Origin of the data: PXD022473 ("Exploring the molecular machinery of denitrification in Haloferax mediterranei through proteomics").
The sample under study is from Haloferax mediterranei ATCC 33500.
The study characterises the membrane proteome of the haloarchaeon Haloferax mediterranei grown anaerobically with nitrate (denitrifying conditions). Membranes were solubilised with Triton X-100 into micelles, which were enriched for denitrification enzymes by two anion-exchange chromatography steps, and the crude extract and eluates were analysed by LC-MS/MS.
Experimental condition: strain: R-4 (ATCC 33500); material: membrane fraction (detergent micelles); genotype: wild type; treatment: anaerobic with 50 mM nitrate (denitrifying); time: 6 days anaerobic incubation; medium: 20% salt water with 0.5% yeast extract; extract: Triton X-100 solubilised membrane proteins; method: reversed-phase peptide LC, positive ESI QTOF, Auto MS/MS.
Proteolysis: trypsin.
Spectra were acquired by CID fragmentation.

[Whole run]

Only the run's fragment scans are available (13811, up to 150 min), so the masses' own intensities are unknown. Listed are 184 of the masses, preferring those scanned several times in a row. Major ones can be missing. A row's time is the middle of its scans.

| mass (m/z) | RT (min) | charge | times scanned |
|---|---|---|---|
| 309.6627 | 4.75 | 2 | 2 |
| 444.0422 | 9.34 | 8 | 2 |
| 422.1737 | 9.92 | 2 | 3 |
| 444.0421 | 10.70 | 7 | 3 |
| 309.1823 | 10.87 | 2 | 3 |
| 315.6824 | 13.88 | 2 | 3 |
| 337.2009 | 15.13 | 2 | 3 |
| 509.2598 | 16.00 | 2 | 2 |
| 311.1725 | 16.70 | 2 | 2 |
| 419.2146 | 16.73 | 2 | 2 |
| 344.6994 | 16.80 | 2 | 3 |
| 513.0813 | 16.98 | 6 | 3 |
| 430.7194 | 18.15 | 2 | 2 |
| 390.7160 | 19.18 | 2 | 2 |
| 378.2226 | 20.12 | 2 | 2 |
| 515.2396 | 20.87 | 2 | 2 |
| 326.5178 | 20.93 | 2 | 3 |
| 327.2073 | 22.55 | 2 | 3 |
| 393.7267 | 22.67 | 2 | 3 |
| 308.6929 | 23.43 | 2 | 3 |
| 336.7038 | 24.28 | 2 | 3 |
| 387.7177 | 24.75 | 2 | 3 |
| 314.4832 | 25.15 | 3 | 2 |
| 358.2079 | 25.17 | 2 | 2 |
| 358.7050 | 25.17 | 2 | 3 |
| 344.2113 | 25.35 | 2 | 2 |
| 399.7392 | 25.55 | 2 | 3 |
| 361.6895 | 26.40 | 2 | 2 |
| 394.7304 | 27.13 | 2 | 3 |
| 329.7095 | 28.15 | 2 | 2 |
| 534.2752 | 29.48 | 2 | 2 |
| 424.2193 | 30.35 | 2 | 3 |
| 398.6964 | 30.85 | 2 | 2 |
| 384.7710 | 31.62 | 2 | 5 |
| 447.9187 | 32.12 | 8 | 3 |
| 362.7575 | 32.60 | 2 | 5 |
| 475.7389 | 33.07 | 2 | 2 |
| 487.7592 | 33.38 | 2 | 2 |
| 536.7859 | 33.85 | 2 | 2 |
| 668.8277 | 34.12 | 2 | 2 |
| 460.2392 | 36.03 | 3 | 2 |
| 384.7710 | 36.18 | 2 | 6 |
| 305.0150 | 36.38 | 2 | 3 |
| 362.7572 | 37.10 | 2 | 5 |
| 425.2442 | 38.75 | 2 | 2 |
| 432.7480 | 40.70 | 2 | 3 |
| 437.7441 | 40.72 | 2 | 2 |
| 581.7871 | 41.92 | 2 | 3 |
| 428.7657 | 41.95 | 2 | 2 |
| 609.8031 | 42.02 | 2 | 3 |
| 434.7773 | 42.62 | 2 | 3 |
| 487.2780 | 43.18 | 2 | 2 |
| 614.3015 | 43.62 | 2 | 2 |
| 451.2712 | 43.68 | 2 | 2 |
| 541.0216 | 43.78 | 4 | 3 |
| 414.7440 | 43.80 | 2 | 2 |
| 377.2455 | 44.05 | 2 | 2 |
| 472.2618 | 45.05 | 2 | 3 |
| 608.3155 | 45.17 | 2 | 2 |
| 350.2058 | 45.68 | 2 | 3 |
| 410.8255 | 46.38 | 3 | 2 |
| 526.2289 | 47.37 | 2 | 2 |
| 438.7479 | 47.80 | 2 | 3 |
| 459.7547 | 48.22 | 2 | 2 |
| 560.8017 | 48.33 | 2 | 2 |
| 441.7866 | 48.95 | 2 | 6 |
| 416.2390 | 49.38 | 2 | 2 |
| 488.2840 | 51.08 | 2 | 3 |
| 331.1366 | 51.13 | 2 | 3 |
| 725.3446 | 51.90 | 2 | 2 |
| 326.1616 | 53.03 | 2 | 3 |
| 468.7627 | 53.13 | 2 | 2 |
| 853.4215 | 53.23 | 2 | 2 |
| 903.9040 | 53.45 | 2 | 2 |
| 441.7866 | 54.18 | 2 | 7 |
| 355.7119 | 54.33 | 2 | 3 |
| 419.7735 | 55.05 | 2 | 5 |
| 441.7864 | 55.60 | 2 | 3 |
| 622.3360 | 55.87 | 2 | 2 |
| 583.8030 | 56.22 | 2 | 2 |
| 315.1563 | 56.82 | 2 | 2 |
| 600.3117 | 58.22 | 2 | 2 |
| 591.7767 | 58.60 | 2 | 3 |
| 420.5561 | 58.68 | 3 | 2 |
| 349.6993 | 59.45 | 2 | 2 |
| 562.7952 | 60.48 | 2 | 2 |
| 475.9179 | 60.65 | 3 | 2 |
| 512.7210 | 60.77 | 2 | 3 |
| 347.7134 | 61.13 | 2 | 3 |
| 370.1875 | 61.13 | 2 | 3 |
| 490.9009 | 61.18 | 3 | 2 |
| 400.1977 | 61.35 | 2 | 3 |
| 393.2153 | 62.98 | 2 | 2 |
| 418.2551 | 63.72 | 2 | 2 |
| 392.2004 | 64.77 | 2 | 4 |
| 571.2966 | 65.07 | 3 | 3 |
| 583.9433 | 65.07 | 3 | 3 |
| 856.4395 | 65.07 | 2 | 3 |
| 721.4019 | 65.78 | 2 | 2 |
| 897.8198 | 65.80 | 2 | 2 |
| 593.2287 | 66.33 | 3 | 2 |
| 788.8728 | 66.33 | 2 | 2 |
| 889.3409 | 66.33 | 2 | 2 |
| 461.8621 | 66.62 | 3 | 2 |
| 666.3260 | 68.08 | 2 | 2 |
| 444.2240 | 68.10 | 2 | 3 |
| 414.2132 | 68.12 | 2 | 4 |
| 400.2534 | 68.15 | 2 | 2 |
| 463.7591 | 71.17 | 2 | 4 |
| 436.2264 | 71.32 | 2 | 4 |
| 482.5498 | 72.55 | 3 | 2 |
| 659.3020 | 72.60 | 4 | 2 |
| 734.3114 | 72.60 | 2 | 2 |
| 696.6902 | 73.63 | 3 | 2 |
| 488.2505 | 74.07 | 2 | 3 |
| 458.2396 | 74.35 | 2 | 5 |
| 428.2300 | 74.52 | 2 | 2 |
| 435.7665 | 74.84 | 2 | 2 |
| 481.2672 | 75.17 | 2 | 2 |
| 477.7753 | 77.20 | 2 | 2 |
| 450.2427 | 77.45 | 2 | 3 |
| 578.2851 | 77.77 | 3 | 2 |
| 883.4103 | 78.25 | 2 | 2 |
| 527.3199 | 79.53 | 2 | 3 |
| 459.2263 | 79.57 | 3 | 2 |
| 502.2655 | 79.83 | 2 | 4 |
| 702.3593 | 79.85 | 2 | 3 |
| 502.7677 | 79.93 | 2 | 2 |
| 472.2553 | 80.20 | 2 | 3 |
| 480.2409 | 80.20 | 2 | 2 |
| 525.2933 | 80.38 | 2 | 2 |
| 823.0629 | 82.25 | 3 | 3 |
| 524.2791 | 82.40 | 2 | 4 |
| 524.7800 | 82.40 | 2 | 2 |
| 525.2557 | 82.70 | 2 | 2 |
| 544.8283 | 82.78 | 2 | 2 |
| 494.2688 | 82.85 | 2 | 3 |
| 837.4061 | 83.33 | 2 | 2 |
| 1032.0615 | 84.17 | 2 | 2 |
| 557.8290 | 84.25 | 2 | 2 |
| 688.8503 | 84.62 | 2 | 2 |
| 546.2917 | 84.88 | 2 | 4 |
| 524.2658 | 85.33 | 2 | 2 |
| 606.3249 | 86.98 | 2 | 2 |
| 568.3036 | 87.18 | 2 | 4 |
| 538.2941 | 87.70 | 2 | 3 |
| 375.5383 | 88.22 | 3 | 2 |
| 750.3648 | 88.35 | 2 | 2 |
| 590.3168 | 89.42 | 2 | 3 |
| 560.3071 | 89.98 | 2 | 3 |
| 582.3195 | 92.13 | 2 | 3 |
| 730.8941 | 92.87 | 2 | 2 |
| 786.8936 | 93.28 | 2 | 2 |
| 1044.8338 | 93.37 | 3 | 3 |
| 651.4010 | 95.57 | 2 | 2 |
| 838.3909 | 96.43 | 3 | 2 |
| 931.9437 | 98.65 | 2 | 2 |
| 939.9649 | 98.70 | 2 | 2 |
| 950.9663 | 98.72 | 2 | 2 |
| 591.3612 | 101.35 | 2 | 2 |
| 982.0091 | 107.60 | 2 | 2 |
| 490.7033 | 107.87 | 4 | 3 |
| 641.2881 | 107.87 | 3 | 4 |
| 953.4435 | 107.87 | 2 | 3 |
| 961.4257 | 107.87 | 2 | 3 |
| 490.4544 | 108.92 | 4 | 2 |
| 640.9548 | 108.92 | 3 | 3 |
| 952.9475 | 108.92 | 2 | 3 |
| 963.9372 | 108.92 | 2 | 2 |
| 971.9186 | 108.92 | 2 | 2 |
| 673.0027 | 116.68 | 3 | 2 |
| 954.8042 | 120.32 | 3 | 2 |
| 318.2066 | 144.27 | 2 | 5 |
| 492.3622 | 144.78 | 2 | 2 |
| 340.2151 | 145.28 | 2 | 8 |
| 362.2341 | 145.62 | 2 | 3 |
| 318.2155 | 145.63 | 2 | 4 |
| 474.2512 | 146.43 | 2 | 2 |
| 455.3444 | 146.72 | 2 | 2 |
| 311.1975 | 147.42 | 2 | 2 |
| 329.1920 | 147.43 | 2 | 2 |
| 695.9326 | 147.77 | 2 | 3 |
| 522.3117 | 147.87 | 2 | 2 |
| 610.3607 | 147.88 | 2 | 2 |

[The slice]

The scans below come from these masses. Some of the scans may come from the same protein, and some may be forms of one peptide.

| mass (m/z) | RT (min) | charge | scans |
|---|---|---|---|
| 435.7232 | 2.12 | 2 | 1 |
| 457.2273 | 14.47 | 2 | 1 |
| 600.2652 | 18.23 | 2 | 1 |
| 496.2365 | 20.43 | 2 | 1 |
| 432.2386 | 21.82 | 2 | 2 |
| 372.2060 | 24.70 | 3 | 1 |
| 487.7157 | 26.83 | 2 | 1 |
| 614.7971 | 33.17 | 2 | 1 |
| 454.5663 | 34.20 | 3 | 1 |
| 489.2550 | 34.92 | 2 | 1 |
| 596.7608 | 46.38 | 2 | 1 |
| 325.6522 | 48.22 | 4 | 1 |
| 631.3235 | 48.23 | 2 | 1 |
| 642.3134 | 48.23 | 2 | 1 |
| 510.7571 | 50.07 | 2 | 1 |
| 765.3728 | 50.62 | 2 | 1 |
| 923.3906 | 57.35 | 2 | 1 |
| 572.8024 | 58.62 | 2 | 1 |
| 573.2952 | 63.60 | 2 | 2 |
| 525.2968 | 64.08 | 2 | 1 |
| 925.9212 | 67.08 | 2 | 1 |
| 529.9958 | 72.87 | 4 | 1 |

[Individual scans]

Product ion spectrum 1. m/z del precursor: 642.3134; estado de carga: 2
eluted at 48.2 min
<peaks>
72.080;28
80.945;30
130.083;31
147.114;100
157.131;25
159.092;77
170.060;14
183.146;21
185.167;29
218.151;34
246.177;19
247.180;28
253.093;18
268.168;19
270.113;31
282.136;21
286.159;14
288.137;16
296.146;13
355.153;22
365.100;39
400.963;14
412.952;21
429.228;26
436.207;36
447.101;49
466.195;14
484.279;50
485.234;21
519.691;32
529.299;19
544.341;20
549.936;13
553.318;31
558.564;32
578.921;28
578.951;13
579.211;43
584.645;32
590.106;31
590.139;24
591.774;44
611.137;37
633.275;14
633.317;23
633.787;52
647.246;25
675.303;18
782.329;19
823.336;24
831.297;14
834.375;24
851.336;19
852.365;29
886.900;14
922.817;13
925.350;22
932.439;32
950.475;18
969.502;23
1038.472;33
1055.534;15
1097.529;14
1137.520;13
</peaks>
Call: none found

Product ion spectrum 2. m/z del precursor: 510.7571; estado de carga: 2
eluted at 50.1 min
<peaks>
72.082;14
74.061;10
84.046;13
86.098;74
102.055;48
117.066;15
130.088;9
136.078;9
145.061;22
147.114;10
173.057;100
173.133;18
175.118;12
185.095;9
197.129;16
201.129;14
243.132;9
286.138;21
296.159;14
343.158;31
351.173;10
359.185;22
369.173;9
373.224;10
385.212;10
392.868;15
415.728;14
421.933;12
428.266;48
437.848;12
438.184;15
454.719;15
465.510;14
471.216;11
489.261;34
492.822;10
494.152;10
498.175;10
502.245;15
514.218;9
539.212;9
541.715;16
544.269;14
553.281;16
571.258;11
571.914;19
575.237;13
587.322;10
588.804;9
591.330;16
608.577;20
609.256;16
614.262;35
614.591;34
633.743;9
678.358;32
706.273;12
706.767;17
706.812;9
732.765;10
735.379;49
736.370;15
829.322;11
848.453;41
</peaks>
Call: [Carbamyl]-ELGSYGPVR
Certainty: probable
Source protein: ABC transporter substrate-binding protein (dppA, I3R0P6)
Fragment ions: 72.082 (imm V) | 86.098 (imm L/I) | 102.055 (imm E) | 136.078 (imm Y) | 145.061 (a(1)) | 173.057 (b(1)) | 175.118 (y(1)) | 197.129 (int(PV)) | 286.138 (b(2)) | 343.158 (b(3)) | 359.185 (y(7)-H2O^2+) | 415.728 (y(8)-H2O^2+) | 428.266 (y(4)) | 502.245 (prec-NH3^2+) | 575.237 (b(5)-H2O) | 591.330 (y(5)) | 678.358 (y(6)) | 735.379 (y(7)) | 848.453 (y(8))

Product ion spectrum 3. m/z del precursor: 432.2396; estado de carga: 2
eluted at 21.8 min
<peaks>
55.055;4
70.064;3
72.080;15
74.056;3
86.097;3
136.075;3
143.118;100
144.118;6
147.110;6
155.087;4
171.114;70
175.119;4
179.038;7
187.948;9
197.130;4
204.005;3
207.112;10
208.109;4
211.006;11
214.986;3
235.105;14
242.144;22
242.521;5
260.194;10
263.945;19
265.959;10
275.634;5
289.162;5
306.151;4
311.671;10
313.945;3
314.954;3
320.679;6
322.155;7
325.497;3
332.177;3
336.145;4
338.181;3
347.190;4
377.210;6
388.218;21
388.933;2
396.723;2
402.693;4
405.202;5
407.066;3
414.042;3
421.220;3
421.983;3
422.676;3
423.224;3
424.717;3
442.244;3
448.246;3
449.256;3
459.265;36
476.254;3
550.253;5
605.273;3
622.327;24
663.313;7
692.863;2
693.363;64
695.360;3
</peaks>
Call: AVAYAVNR
Certainty: confident
Source protein: ABC transporter substrate-binding protein (dppA, I3R0P6)
Fragment ions: 72.080 (imm V) | 136.075 (imm Y) | 143.118 (a(2)) | 171.114 (b(2)) | 175.119 (y(1)) | 289.162 (y(2)) | 311.671 (y(5)^2+) | 347.190 (y(6)^2+) | 396.723 (y(7)^2+) | 442.244 (y(4)-NH3) | 459.265 (y(4)) | 476.254 (b(5)) | 622.327 (y(5)) | 693.363 (y(6))

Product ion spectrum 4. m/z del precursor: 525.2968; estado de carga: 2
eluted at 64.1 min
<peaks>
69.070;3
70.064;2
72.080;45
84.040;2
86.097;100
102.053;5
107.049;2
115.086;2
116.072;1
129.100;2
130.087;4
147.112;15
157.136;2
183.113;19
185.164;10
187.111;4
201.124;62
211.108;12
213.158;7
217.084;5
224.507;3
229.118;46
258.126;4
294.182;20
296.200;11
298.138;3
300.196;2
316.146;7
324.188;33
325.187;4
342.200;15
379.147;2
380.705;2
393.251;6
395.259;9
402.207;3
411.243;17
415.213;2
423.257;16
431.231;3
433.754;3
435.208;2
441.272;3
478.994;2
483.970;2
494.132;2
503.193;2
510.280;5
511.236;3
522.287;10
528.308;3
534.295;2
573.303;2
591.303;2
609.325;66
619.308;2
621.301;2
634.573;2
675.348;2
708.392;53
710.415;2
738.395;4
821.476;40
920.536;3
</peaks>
Call: EVIVSEVFK
Certainty: confident
Source protein: ABC transporter substrate-binding protein (dppA, I3R0P6)
Fragment ions: 72.080 (imm V) | 86.097 (imm L/I) | 130.087 (y(1)-NH3) | 147.112 (y(1)) | 185.164 (int(VI-CO)) | 201.124 (a(2)) | 211.108 (b(2)-H2O) | 213.158 (int(VI)) | 217.084 (int(SE)) | 229.118 (b(2)) | 294.182 (y(2)) | 324.188 (b(3)-H2O) | 342.200 (b(3)) | 393.251 (y(3)) | 411.243 (y(7)^2+) | 423.257 (b(4)-H2O) | 441.272 (b(4)) | 522.287 (y(4)) | 528.308 (b(5)) | 591.303 (y(5)-H2O) | 609.325 (y(5)) | 708.392 (y(6)) | 738.395 (b(7)-H2O) | 821.476 (y(7)) | 920.536 (y(8))

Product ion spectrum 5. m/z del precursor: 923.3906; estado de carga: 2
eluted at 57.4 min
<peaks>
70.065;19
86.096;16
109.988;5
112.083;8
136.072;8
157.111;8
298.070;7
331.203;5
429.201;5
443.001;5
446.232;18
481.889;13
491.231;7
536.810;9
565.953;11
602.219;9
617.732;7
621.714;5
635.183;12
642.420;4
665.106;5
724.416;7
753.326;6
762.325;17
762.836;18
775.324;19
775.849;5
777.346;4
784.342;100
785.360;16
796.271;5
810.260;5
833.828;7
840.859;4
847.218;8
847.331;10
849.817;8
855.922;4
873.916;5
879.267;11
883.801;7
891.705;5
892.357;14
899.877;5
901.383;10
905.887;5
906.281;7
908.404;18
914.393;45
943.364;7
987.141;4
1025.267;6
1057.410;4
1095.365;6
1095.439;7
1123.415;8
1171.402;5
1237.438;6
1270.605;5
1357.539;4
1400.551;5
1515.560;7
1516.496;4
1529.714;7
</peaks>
Call: unidentified

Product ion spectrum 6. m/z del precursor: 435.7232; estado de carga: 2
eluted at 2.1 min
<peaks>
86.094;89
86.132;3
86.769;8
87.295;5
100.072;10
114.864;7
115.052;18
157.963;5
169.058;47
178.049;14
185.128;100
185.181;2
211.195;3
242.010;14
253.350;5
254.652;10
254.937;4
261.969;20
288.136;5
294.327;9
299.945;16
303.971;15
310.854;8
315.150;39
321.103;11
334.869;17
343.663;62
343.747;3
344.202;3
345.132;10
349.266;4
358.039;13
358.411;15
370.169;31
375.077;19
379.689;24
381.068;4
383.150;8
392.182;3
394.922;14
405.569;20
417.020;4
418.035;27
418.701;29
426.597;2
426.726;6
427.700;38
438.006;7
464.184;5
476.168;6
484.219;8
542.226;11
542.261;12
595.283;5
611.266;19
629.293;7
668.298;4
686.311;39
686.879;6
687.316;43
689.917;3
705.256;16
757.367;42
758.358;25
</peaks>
Call: LAGSEHTR
Certainty: probable
Source protein: ABC transporter substrate-binding protein (dppA, I3R0P6)
Fragment ions: 86.094 (imm L/I) | 185.128 (b(2)) | 315.150 (y(5)^2+) | 343.663 (y(6)^2+) | 370.169 (y(7)-H2O^2+) | 426.726 (prec-H2O^2+) | 542.261 (y(4)) | 595.283 (b(6)) | 629.293 (y(5)) | 668.298 (y(6)-H2O) | 686.311 (y(6)) | 757.367 (y(7))

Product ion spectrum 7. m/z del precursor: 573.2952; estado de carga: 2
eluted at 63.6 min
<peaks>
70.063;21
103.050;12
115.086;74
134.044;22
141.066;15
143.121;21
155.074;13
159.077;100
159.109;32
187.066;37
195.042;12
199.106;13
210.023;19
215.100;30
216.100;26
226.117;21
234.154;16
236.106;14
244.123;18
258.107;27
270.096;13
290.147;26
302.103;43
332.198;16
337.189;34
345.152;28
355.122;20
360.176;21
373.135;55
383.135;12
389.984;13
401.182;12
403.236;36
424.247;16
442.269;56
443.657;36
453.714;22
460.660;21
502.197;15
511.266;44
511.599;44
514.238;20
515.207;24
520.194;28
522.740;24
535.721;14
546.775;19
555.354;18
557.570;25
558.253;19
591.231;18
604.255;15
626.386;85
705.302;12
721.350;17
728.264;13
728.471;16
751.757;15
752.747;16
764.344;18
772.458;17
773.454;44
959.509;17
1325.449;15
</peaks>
Call: N[Deamidated]ADAFAIPTPK
Certainty: confident
Source protein: ABC transporter substrate-binding protein (dppA, I3R0P6)
Fragment ions: 70.063 (imm P) | 159.077 (a(2)) | 258.107 (int(ADA)) | 290.147 (int(AFA)) | 302.103 (b(3)) | 332.198 (int(FAI)) | 355.122 (b(4)-H2O) | 373.135 (b(4)) | 403.236 (int(AFAI)) | 442.269 (y(4)) | 502.197 (b(5)-H2O) | 520.194 (b(5)) | 555.354 (y(5)) | 591.231 (b(6)) | 626.386 (y(6)) | 773.454 (y(7)) | 959.509 (y(9))

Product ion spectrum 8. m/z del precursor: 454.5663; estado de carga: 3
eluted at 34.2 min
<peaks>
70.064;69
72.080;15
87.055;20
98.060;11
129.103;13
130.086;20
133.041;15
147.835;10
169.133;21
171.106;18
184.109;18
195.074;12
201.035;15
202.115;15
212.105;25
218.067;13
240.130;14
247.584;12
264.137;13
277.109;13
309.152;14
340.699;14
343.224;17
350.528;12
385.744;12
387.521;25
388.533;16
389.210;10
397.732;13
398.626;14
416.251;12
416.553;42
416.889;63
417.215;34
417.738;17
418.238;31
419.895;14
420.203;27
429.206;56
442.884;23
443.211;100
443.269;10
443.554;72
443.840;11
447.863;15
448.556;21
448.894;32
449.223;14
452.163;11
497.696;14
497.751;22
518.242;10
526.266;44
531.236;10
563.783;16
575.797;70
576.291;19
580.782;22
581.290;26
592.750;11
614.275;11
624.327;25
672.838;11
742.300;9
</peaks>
Call: NPVGC[Carbamidomethyl]GPYKLEK
Certainty: confident
Source protein: ABC transporter substrate-binding protein (dppA, I3R0P6)
Fragment ions: 70.064 (imm P) | 72.080 (imm V) | 87.055 (a(1)) | 129.103 (y(1)-H2O) | 130.086 (y(1)-NH3) | 133.041 (imm C(cam)) | 184.109 (a(2)) | 195.074 (b(2)-NH3) | 212.105 (b(2)) | 340.699 (y(5)^2+) | 416.553 (y(11)^3+) | 416.889 (y(11)^3+ isotope) | 417.738 (y(7)^2+) | 448.556 (prec-H2O^3+) | 448.894 (prec-NH3^3+) | 497.751 (y(8)^2+) | 526.266 (y(9)^2+) | 575.797 (y(10)^2+) | 624.327 (y(11)^2+)

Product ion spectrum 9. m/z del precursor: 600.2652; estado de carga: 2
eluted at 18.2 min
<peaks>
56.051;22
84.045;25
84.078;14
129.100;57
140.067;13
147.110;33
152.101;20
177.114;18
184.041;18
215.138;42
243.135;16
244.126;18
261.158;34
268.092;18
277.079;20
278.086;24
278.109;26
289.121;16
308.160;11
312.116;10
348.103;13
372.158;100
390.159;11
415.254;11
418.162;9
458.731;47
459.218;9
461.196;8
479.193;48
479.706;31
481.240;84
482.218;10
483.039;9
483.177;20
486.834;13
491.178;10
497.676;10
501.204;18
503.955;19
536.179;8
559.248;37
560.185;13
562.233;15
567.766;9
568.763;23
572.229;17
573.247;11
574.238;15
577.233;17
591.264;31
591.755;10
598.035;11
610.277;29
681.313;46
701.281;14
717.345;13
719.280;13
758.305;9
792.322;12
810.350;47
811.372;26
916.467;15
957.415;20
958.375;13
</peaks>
Call: EIM[Oxidation]EAEGYNK
Certainty: confident
Source protein: ABC transporter substrate-binding protein (dppA, I3R0P6)
Fragment ions: 84.045 (imm E-H2O) | 147.110 (y(1)) | 215.138 (a(2)) | 243.135 (b(2)) | 244.126 (y(2)-NH3) | 261.158 (y(2)) | 372.158 (b(3)-H2O) | 479.193 (y(8)^2+) | 481.240 (y(4)) | 501.204 (b(4)-H2O) | 572.229 (b(5)-H2O) | 591.264 (prec-H2O^2+) | 591.755 (prec-NH3^2+) | 610.277 (y(5)) | 681.313 (y(6)) | 701.281 (b(6)-H2O) | 719.280 (b(6)) | 758.305 (b(7)-H2O) | 810.350 (y(7)) | 957.415 (y(8))

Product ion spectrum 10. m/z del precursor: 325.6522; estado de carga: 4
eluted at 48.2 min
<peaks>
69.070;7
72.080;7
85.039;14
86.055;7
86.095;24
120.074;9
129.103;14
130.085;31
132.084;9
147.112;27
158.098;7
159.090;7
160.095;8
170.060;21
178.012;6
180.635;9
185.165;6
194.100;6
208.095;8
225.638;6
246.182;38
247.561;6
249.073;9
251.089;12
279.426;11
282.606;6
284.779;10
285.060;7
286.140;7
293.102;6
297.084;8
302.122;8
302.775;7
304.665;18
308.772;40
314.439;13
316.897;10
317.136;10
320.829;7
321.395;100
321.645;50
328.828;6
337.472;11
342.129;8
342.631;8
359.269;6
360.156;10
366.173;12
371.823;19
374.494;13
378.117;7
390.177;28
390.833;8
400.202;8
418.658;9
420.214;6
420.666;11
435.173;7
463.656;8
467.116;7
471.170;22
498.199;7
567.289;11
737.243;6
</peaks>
Call: WEQGTSVDIVK with a potassium ion in place of a proton (+37.956 Da) (unlocalised)
Certainty: possible
Source protein: ABC transporter substrate-binding protein (dppA, I3R0P6), if the peptide is right
Fragment ions: 72.080 (imm V) | 86.095 (imm L/I) | 129.103 (y(1)-H2O) | 130.085 (y(1)-NH3) | 147.112 (y(1)) | 159.090 (imm W) | 246.182 (y(2)) | 321.395 (prec-NH3^4+) | 321.645 (prec-NH3^4+ isotope) | 359.269 (y(3)) | 400.202 (y(7)^2+)

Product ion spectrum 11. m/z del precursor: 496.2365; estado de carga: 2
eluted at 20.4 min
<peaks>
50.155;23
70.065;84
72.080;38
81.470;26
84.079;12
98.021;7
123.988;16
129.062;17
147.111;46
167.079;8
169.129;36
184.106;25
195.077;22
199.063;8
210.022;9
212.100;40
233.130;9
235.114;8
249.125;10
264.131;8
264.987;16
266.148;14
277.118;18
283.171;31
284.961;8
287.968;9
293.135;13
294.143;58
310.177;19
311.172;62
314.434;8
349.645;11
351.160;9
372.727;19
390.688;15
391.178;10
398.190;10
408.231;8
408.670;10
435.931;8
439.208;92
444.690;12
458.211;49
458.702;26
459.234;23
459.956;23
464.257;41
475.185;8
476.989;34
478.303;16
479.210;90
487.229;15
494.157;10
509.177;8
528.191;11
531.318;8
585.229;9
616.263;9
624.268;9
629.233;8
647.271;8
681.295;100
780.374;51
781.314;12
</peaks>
Against scan 8, this peptide measures about 370.22 Da lighter. Recurring here: that scan's b(2). Moved by the same mass, divided by the ion's charge: that scan's y(10)^2+ to 390.688 (y(7)^2+ here), y(11)^2+ to 439.208 (y(8)^2+ here).
Call: NPVGC[Carbamidomethyl]GPYK
Certainty: confident
Source protein: ABC transporter substrate-binding protein (dppA, I3R0P6)
Fragment ions: 70.065 (imm P) | 72.080 (imm V) | 84.079 (imm K-NH3) | 147.111 (y(1)) | 184.106 (a(2)) | 195.077 (b(2)-NH3) | 212.100 (b(2)) | 283.171 (a(3)) | 294.143 (b(3)-NH3) | 310.177 (y(2)) | 311.172 (b(3)) | 351.160 (b(4)-NH3) | 390.688 (y(7)^2+) | 439.208 (y(8)^2+) | 464.257 (y(4)) | 487.229 (prec-H2O^2+) | 681.295 (y(6)) | 780.374 (y(7))

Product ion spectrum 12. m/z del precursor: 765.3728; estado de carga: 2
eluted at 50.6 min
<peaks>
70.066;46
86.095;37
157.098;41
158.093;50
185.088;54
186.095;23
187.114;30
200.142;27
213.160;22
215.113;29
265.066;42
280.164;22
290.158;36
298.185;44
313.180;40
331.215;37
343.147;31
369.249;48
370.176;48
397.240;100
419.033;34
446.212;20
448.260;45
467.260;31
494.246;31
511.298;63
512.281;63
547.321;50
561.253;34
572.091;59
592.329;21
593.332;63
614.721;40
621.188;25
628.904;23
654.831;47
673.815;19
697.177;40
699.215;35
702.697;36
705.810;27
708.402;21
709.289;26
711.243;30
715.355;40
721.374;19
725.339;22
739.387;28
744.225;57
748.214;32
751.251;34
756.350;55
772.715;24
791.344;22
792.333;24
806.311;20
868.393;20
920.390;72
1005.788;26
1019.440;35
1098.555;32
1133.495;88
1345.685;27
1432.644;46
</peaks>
Call: PSLVNVEETDDVGR
Certainty: confident
Source protein: ABC transporter substrate-binding protein (dppA, I3R0P6)
Fragment ions: 70.066 (imm P) | 86.095 (imm L/I) | 157.098 (a(2)) | 158.093 (y(1)-NH3) | 185.088 (b(2)) | 215.113 (y(2)-NH3) | 280.164 (b(3)-H2O) | 331.215 (y(3)) | 397.240 (b(4)) | 511.298 (b(5)) | 561.253 (y(5)) | 592.329 (b(6)-H2O) | 593.332 (b(6)-NH3) | 721.374 (b(7)-H2O) | 739.387 (b(7)) | 756.350 (prec-H2O^2+) | 791.344 (y(7)) | 920.390 (y(8)) | 1019.440 (y(9)) | 1133.495 (y(10)) | 1345.685 (y(12))

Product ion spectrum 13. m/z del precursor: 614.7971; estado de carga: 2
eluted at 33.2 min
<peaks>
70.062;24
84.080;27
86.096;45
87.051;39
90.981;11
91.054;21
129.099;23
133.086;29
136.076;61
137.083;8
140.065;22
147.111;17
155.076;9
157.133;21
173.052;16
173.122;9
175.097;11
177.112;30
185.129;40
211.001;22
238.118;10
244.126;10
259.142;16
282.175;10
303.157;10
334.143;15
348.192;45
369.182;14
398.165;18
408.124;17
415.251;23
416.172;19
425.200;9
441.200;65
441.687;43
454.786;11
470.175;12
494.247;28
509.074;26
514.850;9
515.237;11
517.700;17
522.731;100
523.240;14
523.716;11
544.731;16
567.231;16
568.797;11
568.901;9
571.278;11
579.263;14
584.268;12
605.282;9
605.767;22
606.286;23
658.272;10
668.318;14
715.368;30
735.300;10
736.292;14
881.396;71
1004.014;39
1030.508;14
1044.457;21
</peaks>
Call: AIYPGGSSAYDK
Certainty: possible
Source protein: ABC transporter substrate-binding protein (dppA, I3R0P6), if the peptide is right
Fragment ions: 84.080 (imm K-NH3) | 86.096 (imm L/I) | 136.076 (imm Y) | 147.111 (y(1)) | 157.133 (a(2)) | 185.129 (b(2)) | 244.126 (y(2)-H2O) | 348.192 (b(3)) | 425.200 (y(3)) | 441.200 (y(9)^2+) | 522.731 (y(10)^2+) | 881.396 (y(9)) | 1044.457 (y(10))

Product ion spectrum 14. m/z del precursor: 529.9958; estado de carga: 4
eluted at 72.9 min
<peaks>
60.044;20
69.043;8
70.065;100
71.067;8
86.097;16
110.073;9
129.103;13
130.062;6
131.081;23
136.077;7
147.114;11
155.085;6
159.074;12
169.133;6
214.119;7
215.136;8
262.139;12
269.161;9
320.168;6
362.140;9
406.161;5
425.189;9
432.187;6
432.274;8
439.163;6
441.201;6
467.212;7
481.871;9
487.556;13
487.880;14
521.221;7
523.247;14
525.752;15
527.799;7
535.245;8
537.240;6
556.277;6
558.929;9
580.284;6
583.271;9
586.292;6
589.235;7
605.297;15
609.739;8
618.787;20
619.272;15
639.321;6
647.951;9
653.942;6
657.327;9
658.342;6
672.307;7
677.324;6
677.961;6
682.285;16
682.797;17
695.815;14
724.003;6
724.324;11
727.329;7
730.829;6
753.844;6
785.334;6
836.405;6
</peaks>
Call: not identified

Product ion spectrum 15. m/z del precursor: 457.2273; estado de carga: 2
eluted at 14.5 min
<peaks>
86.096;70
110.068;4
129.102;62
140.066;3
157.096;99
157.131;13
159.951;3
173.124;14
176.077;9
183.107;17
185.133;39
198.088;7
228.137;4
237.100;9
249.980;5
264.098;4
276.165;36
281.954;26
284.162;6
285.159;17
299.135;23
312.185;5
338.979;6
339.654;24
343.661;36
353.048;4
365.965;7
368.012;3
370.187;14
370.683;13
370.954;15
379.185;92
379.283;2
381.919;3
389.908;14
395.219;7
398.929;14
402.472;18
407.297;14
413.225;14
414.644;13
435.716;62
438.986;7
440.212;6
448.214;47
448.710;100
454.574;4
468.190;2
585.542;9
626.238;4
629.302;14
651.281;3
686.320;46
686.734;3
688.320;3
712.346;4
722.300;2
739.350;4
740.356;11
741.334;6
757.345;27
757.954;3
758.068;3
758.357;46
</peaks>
Compared with scan 6, this peptide measures about 43.01 Da heavier. Shared peaks include scan 6's y(5), y(6) and y(6)^2+. Moved by the same mass: that scan's b(2) to 228.137.
Call: [Carbamyl]-LAGSEHTR
Certainty: probable
Source protein: ABC transporter substrate-binding protein (dppA, I3R0P6)
Fragment ions: 86.096 (imm L/I) | 129.102 (a(1)) | 157.096 (b(1)) | 228.137 (b(2)) | 276.165 (y(2)) | 285.159 (b(3)) | 343.661 (y(6)^2+) | 379.185 (y(7)^2+) | 395.219 (y(3)-H2O) | 413.225 (y(3)) | 448.214 (prec-H2O^2+) | 448.710 (prec-NH3^2+) | 629.302 (y(5)) | 686.320 (y(6)) | 739.350 (b(7)) | 757.345 (y(7))

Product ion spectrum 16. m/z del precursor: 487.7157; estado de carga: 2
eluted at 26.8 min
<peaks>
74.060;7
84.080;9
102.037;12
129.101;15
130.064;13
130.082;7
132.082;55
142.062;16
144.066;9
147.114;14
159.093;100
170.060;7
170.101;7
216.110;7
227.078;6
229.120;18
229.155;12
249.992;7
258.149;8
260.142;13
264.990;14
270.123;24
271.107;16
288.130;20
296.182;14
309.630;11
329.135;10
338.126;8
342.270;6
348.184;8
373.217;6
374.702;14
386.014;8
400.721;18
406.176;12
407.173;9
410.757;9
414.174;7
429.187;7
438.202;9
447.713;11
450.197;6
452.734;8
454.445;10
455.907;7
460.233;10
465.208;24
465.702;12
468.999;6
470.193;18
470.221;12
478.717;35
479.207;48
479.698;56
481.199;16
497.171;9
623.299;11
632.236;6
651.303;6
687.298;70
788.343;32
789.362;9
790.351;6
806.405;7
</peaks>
Call: WTYTM[Oxidation]EK
Certainty: probable
Source protein: ABC transporter substrate-binding protein (dppA, I3R0P6)
Fragment ions: 74.060 (imm T) | 84.080 (imm K-NH3) | 129.101 (y(1)-H2O) | 147.114 (y(1)) | 159.093 (imm W) | 258.149 (y(2)-H2O) | 260.142 (a(2)) | 270.123 (b(2)-H2O) | 288.130 (b(2)) | 478.717 (prec-H2O^2+) | 479.207 (prec-NH3^2+) | 623.299 (y(5)-CH4SO) | 687.298 (y(5)) | 788.343 (y(6))

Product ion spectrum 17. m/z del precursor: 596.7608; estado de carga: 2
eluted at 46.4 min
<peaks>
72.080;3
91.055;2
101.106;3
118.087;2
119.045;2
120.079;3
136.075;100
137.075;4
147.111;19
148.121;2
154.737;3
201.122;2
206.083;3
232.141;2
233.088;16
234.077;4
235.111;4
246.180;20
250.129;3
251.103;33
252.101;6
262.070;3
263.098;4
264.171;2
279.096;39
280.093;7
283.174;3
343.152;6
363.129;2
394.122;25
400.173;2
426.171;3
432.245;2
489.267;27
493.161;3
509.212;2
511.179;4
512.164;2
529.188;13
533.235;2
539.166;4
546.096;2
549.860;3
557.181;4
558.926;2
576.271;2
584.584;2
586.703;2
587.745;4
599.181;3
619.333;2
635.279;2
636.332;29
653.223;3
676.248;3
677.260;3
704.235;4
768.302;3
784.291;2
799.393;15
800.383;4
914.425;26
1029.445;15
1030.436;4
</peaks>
Call: YDDYFGGEVK
Certainty: confident
Source protein: ABC transporter substrate-binding protein (dppA, I3R0P6)
Fragment ions: 72.080 (imm V) | 101.106 (imm K) | 120.079 (imm F) | 136.075 (imm Y) | 147.111 (y(1)) | 246.180 (y(2)) | 251.103 (a(2)) | 279.096 (b(2)) | 394.122 (b(3)) | 432.245 (y(4)) | 489.267 (y(5)) | 529.188 (a(4)) | 539.166 (b(4)-H2O) | 557.181 (b(4)) | 587.745 (prec-H2O^2+) | 636.332 (y(6)) | 799.393 (y(7)) | 914.425 (y(8)) | 1029.445 (y(9))

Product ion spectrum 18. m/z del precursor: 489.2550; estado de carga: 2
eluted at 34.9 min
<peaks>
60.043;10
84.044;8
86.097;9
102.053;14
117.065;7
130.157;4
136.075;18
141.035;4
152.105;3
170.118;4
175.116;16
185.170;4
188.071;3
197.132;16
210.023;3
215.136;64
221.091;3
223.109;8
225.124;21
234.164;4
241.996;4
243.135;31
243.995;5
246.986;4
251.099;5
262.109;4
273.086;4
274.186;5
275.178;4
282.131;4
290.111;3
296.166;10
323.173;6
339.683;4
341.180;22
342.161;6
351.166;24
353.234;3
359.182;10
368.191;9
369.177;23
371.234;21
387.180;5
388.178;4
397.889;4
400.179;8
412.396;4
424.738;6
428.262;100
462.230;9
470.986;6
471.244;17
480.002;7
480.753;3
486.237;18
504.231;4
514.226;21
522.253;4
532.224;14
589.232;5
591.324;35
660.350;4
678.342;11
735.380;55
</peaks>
Against scan 2, the neutral mass is about 43.00 Da lighter. The peaks in common include scan 2's y(1), y(4), y(5) and y(7). Moved by the same mass: that scan's b(2) to 243.135.
Call: ELGSYGPVR
Certainty: confident
Source protein: ABC transporter substrate-binding protein (dppA, I3R0P6)
Fragment ions: 60.043 (imm S) | 84.044 (imm E-H2O) | 86.097 (imm L/I) | 102.053 (a(1)) | 136.075 (imm Y) | 175.116 (y(1)) | 215.136 (a(2)) | 221.091 (int(YG)) | 225.124 (b(2)-H2O) | 243.135 (b(2)) | 274.186 (y(2)) | 296.166 (y(5)^2+) | 339.683 (y(6)^2+) | 359.182 (y(7)-H2O^2+) | 368.191 (y(7)^2+) | 369.177 (b(4)-H2O) | 371.234 (y(3)) | 387.180 (b(4)) | 424.738 (y(8)^2+) | 428.262 (y(4)) | 591.324 (y(5)) | 660.350 (y(6)-H2O) | 735.380 (y(7))

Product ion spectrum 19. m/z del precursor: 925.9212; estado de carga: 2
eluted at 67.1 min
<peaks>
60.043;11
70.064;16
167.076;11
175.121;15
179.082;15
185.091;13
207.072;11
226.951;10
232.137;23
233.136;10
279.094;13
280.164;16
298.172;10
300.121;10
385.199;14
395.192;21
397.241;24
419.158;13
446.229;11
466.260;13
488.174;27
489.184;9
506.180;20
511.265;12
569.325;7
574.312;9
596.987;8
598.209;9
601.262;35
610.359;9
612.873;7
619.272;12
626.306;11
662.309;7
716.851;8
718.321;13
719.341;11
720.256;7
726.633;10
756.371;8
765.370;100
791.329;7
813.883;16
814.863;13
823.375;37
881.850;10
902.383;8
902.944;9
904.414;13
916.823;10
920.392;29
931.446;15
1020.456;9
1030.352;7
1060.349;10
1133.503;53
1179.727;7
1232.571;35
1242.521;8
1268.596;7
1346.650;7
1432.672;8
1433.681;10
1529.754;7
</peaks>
Compared with scan 12, this peptide measures about 321.10 Da heavier. Recurring here: scan 12's y(8) and y(10). Shifted by that mass: scan 12's b(2) to 506.180 (b(4) here).
Call: [Carbamyl]-YDPSLVNVEETDDVGR
Certainty: probable
Source protein: ABC transporter substrate-binding protein (dppA, I3R0P6)
Fragment ions: 60.043 (imm S) | 70.064 (imm P) | 175.121 (y(1)) | 179.082 (a(1)) | 185.091 (int(PS)) | 232.137 (y(2)) | 300.121 (int(DPS)) | 397.241 (int(PSLV)) | 419.158 (b(3)) | 446.229 (y(4)) | 488.174 (b(4)-H2O) | 506.180 (b(4)) | 601.262 (b(5)-H2O) | 619.272 (b(5)) | 662.309 (y(6)) | 716.851 (y(13)^2+) | 756.371 (y(14)-H2O^2+) | 765.370 (y(14)^2+) | 813.883 (y(15)-H2O^2+) | 902.383 (y(8)-H2O) | 920.392 (y(8)) | 931.446 (b(8)) | 1133.503 (y(10)) | 1232.571 (y(11)) | 1432.672 (y(13)) | 1433.681 (y(13) isotope) | 1529.754 (y(14))

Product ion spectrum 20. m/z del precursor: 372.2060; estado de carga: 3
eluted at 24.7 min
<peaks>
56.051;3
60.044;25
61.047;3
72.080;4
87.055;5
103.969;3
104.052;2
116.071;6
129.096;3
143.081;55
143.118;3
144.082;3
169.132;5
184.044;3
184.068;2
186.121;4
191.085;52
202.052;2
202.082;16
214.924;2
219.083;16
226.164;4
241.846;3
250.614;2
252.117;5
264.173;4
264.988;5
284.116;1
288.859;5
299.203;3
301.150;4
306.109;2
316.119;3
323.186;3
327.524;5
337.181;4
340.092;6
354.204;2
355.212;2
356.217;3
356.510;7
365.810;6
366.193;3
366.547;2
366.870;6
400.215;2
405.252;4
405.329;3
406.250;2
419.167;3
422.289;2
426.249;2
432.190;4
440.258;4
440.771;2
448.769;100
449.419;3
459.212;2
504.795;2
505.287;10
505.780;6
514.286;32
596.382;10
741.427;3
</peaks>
Call: SMSNVPKPVR
Certainty: likely
Source protein: ABC transporter substrate-binding protein (dppA, I3R0P6), if the peptide is right
Fragment ions: 60.044 (a(1)) | 61.047 (a(1) isotope) | 72.080 (imm V) | 87.055 (imm N) | 104.052 (imm M) | 186.121 (y(3)^2+) | 191.085 (a(2)) | 202.082 (int(SN)) | 219.083 (b(2)) | 301.150 (int(SNV)) | 306.109 (b(3)) | 405.252 (y(7)^2+) | 432.190 (int(MSNV)) | 440.258 (y(8)-NH3^2+) | 448.769 (y(8)^2+) | 505.287 (y(9)-H2O^2+) | 505.780 (y(9)-NH3^2+) | 514.286 (y(9)^2+) | 596.382 (y(5))

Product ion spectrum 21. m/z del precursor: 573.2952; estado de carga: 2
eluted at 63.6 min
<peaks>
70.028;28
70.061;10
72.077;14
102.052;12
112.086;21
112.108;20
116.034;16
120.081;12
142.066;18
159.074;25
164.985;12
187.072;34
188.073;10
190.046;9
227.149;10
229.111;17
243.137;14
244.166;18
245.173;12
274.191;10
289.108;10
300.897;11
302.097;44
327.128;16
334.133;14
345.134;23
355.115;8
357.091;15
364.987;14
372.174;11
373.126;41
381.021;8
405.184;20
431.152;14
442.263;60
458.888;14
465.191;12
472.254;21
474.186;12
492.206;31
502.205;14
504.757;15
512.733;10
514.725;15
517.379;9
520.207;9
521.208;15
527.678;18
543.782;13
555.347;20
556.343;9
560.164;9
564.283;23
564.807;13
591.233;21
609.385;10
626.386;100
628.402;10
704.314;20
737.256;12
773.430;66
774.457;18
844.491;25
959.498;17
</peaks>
Same precursor as scan 7 and at about the same time. Shared peaks include scan 7's b(3), b(5), b(6), y(4), y(5) and y(6).
Call: N[Deamidated]ADAFAIPTPK
Certainty: confident
Source protein: ABC transporter substrate-binding protein (dppA, I3R0P6)
Fragment ions: 120.081 (imm F) | 159.074 (a(2)) | 187.072 (b(2)) | 244.166 (y(2)) | 302.097 (b(3)) | 442.263 (y(4)) | 492.206 (a(5)) | 520.207 (b(5)) | 555.347 (y(5)) | 564.283 (prec-H2O^2+) | 591.233 (b(6)) | 626.386 (y(6)) | 704.314 (b(7)) | 844.491 (y(8))

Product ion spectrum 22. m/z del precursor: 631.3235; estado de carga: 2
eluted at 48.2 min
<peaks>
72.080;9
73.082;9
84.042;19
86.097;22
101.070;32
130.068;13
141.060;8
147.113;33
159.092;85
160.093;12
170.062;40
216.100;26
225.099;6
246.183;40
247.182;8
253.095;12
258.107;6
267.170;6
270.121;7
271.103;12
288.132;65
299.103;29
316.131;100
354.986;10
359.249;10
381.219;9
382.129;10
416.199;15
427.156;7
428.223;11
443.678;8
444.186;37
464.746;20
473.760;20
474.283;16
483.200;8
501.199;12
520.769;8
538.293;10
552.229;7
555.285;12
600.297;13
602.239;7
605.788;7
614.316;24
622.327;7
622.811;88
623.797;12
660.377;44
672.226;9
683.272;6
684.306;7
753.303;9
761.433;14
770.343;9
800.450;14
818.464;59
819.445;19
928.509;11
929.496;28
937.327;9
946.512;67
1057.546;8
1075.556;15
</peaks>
Call: WEQGTSVDIVK
Certainty: confident
Source protein: ABC transporter substrate-binding protein (dppA, I3R0P6)
Fragment ions: 72.080 (imm V) | 86.097 (imm L/I) | 101.070 (imm Q) | 147.113 (y(1)) | 159.092 (imm W) | 246.183 (y(2)) | 258.107 (int(EQ)) | 288.132 (a(2)) | 316.131 (b(2)) | 381.219 (y(7)^2+) | 416.199 (a(3)) | 427.156 (b(3)-NH3) | 444.186 (b(3)) | 473.760 (y(9)^2+) | 474.283 (y(4)) | 483.200 (b(4)-H2O) | 501.199 (b(4)) | 538.293 (y(10)^2+) | 622.327 (prec-H2O^2+) | 622.811 (prec-NH3^2+) | 660.377 (y(6)) | 761.433 (y(7)) | 770.343 (b(7)-H2O) | 800.450 (y(8)-H2O) | 818.464 (y(8)) | 928.509 (y(9)-H2O) | 929.496 (y(9)-NH3) | 946.512 (y(9)) | 1057.546 (y(10)-H2O) | 1075.556 (y(10))

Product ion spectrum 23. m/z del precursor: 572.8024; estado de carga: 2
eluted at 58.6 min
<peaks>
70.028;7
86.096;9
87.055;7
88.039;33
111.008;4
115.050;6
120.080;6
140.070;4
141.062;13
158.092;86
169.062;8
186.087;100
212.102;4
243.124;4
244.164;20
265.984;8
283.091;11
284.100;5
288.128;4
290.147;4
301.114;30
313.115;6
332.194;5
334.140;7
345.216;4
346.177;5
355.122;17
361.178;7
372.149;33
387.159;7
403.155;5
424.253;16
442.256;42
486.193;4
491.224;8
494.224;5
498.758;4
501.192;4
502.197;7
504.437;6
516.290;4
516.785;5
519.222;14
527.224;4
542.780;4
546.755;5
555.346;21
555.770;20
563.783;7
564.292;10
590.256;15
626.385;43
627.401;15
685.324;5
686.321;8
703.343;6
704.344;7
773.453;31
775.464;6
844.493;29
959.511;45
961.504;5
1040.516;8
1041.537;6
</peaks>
Compared with scan 7, this peptide measures about 0.99 Da lighter. Shared peaks include scan 7's y(5), y(6), y(7) and y(9). Shifted by that mass: that scan's b(3) to 301.114, b(4) to 372.149, b(6) to 590.256.
Call: NADAFAIPTPK
Certainty: confident
Source protein: ABC transporter substrate-binding protein (dppA, I3R0P6)
Fragment ions: 86.096 (imm L/I) | 87.055 (a(1)) | 88.039 (imm D) | 120.080 (imm F) | 158.092 (a(2)) | 169.062 (b(2)-NH3) | 186.087 (b(2)) | 244.164 (y(2)) | 290.147 (int(AFA)) | 301.114 (b(3)) | 332.194 (int(FAI)) | 334.140 (int(DAF)) | 345.216 (y(3)) | 355.122 (b(4)-NH3) | 372.149 (b(4)) | 424.253 (y(4)-H2O) | 491.224 (a(5)) | 502.197 (b(5)-NH3) | 519.222 (b(5)) | 555.346 (y(5)) | 564.292 (prec-NH3^2+) | 590.256 (b(6)) | 626.385 (y(6)) | 685.324 (b(7)-H2O) | 686.321 (b(7)-NH3) | 703.343 (b(7)) | 773.453 (y(7)) | 844.493 (y(8)) | 959.511 (y(9))

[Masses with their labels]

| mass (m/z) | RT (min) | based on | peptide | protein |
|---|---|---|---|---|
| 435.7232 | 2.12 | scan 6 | LAGSEHTR | dppA |
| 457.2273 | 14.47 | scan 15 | [Carbamyl]-LAGSEHTR | dppA |
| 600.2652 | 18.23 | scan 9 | EIM[Oxidation]EAEGYNK | dppA |
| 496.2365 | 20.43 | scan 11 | NPVGC[Carbamidomethyl]GPYK | dppA |
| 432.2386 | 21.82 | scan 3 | AVAYAVNR | dppA |
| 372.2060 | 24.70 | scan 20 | SMSNVPKPVR (uncertain) | dppA, if the peptide is right |
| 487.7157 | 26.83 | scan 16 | WTYTM[Oxidation]EK | dppA |
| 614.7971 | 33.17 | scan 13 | AIYPGGSSAYDK (only a guess) | dppA, if the peptide is right |
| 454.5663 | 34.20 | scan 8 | NPVGC[Carbamidomethyl]GPYKLEK | dppA |
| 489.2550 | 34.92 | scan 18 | ELGSYGPVR | dppA |
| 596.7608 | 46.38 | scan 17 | YDDYFGGEVK | dppA |
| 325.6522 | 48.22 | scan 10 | WEQGTSVDIVK, carrying a potassium ion in place of a proton (+37.956 Da) at an undetermined site (only a guess) | dppA, if the peptide is right |
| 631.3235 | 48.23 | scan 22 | WEQGTSVDIVK | dppA |
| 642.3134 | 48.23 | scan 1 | not assigned | - |
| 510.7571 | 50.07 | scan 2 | [Carbamyl]-ELGSYGPVR | dppA |
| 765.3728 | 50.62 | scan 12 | PSLVNVEETDDVGR | dppA |
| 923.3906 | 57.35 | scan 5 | not assigned | - |
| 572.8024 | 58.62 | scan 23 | NADAFAIPTPK | dppA |
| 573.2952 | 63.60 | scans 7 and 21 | N[Deamidated]ADAFAIPTPK | dppA |
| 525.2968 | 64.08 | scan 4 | EVIVSEVFK | dppA |
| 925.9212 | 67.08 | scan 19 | [Carbamyl]-YDPSLVNVEETDDVGR | dppA |
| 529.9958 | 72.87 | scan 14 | not assigned | - |

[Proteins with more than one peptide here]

- Scans 2, 3, 4, 6, 7, 8, 9, 11, 12, 15, 16, 17, 18, 19, 21, 22 and 23: 13 peptides of ABC transporter substrate-binding protein (dppA, I3R0P6). These scans cover residues 144-151, 242-274, 290-332, 364-380 and 424-433 of its 615 residues. Scans 10, 13 and 20 may belong here too.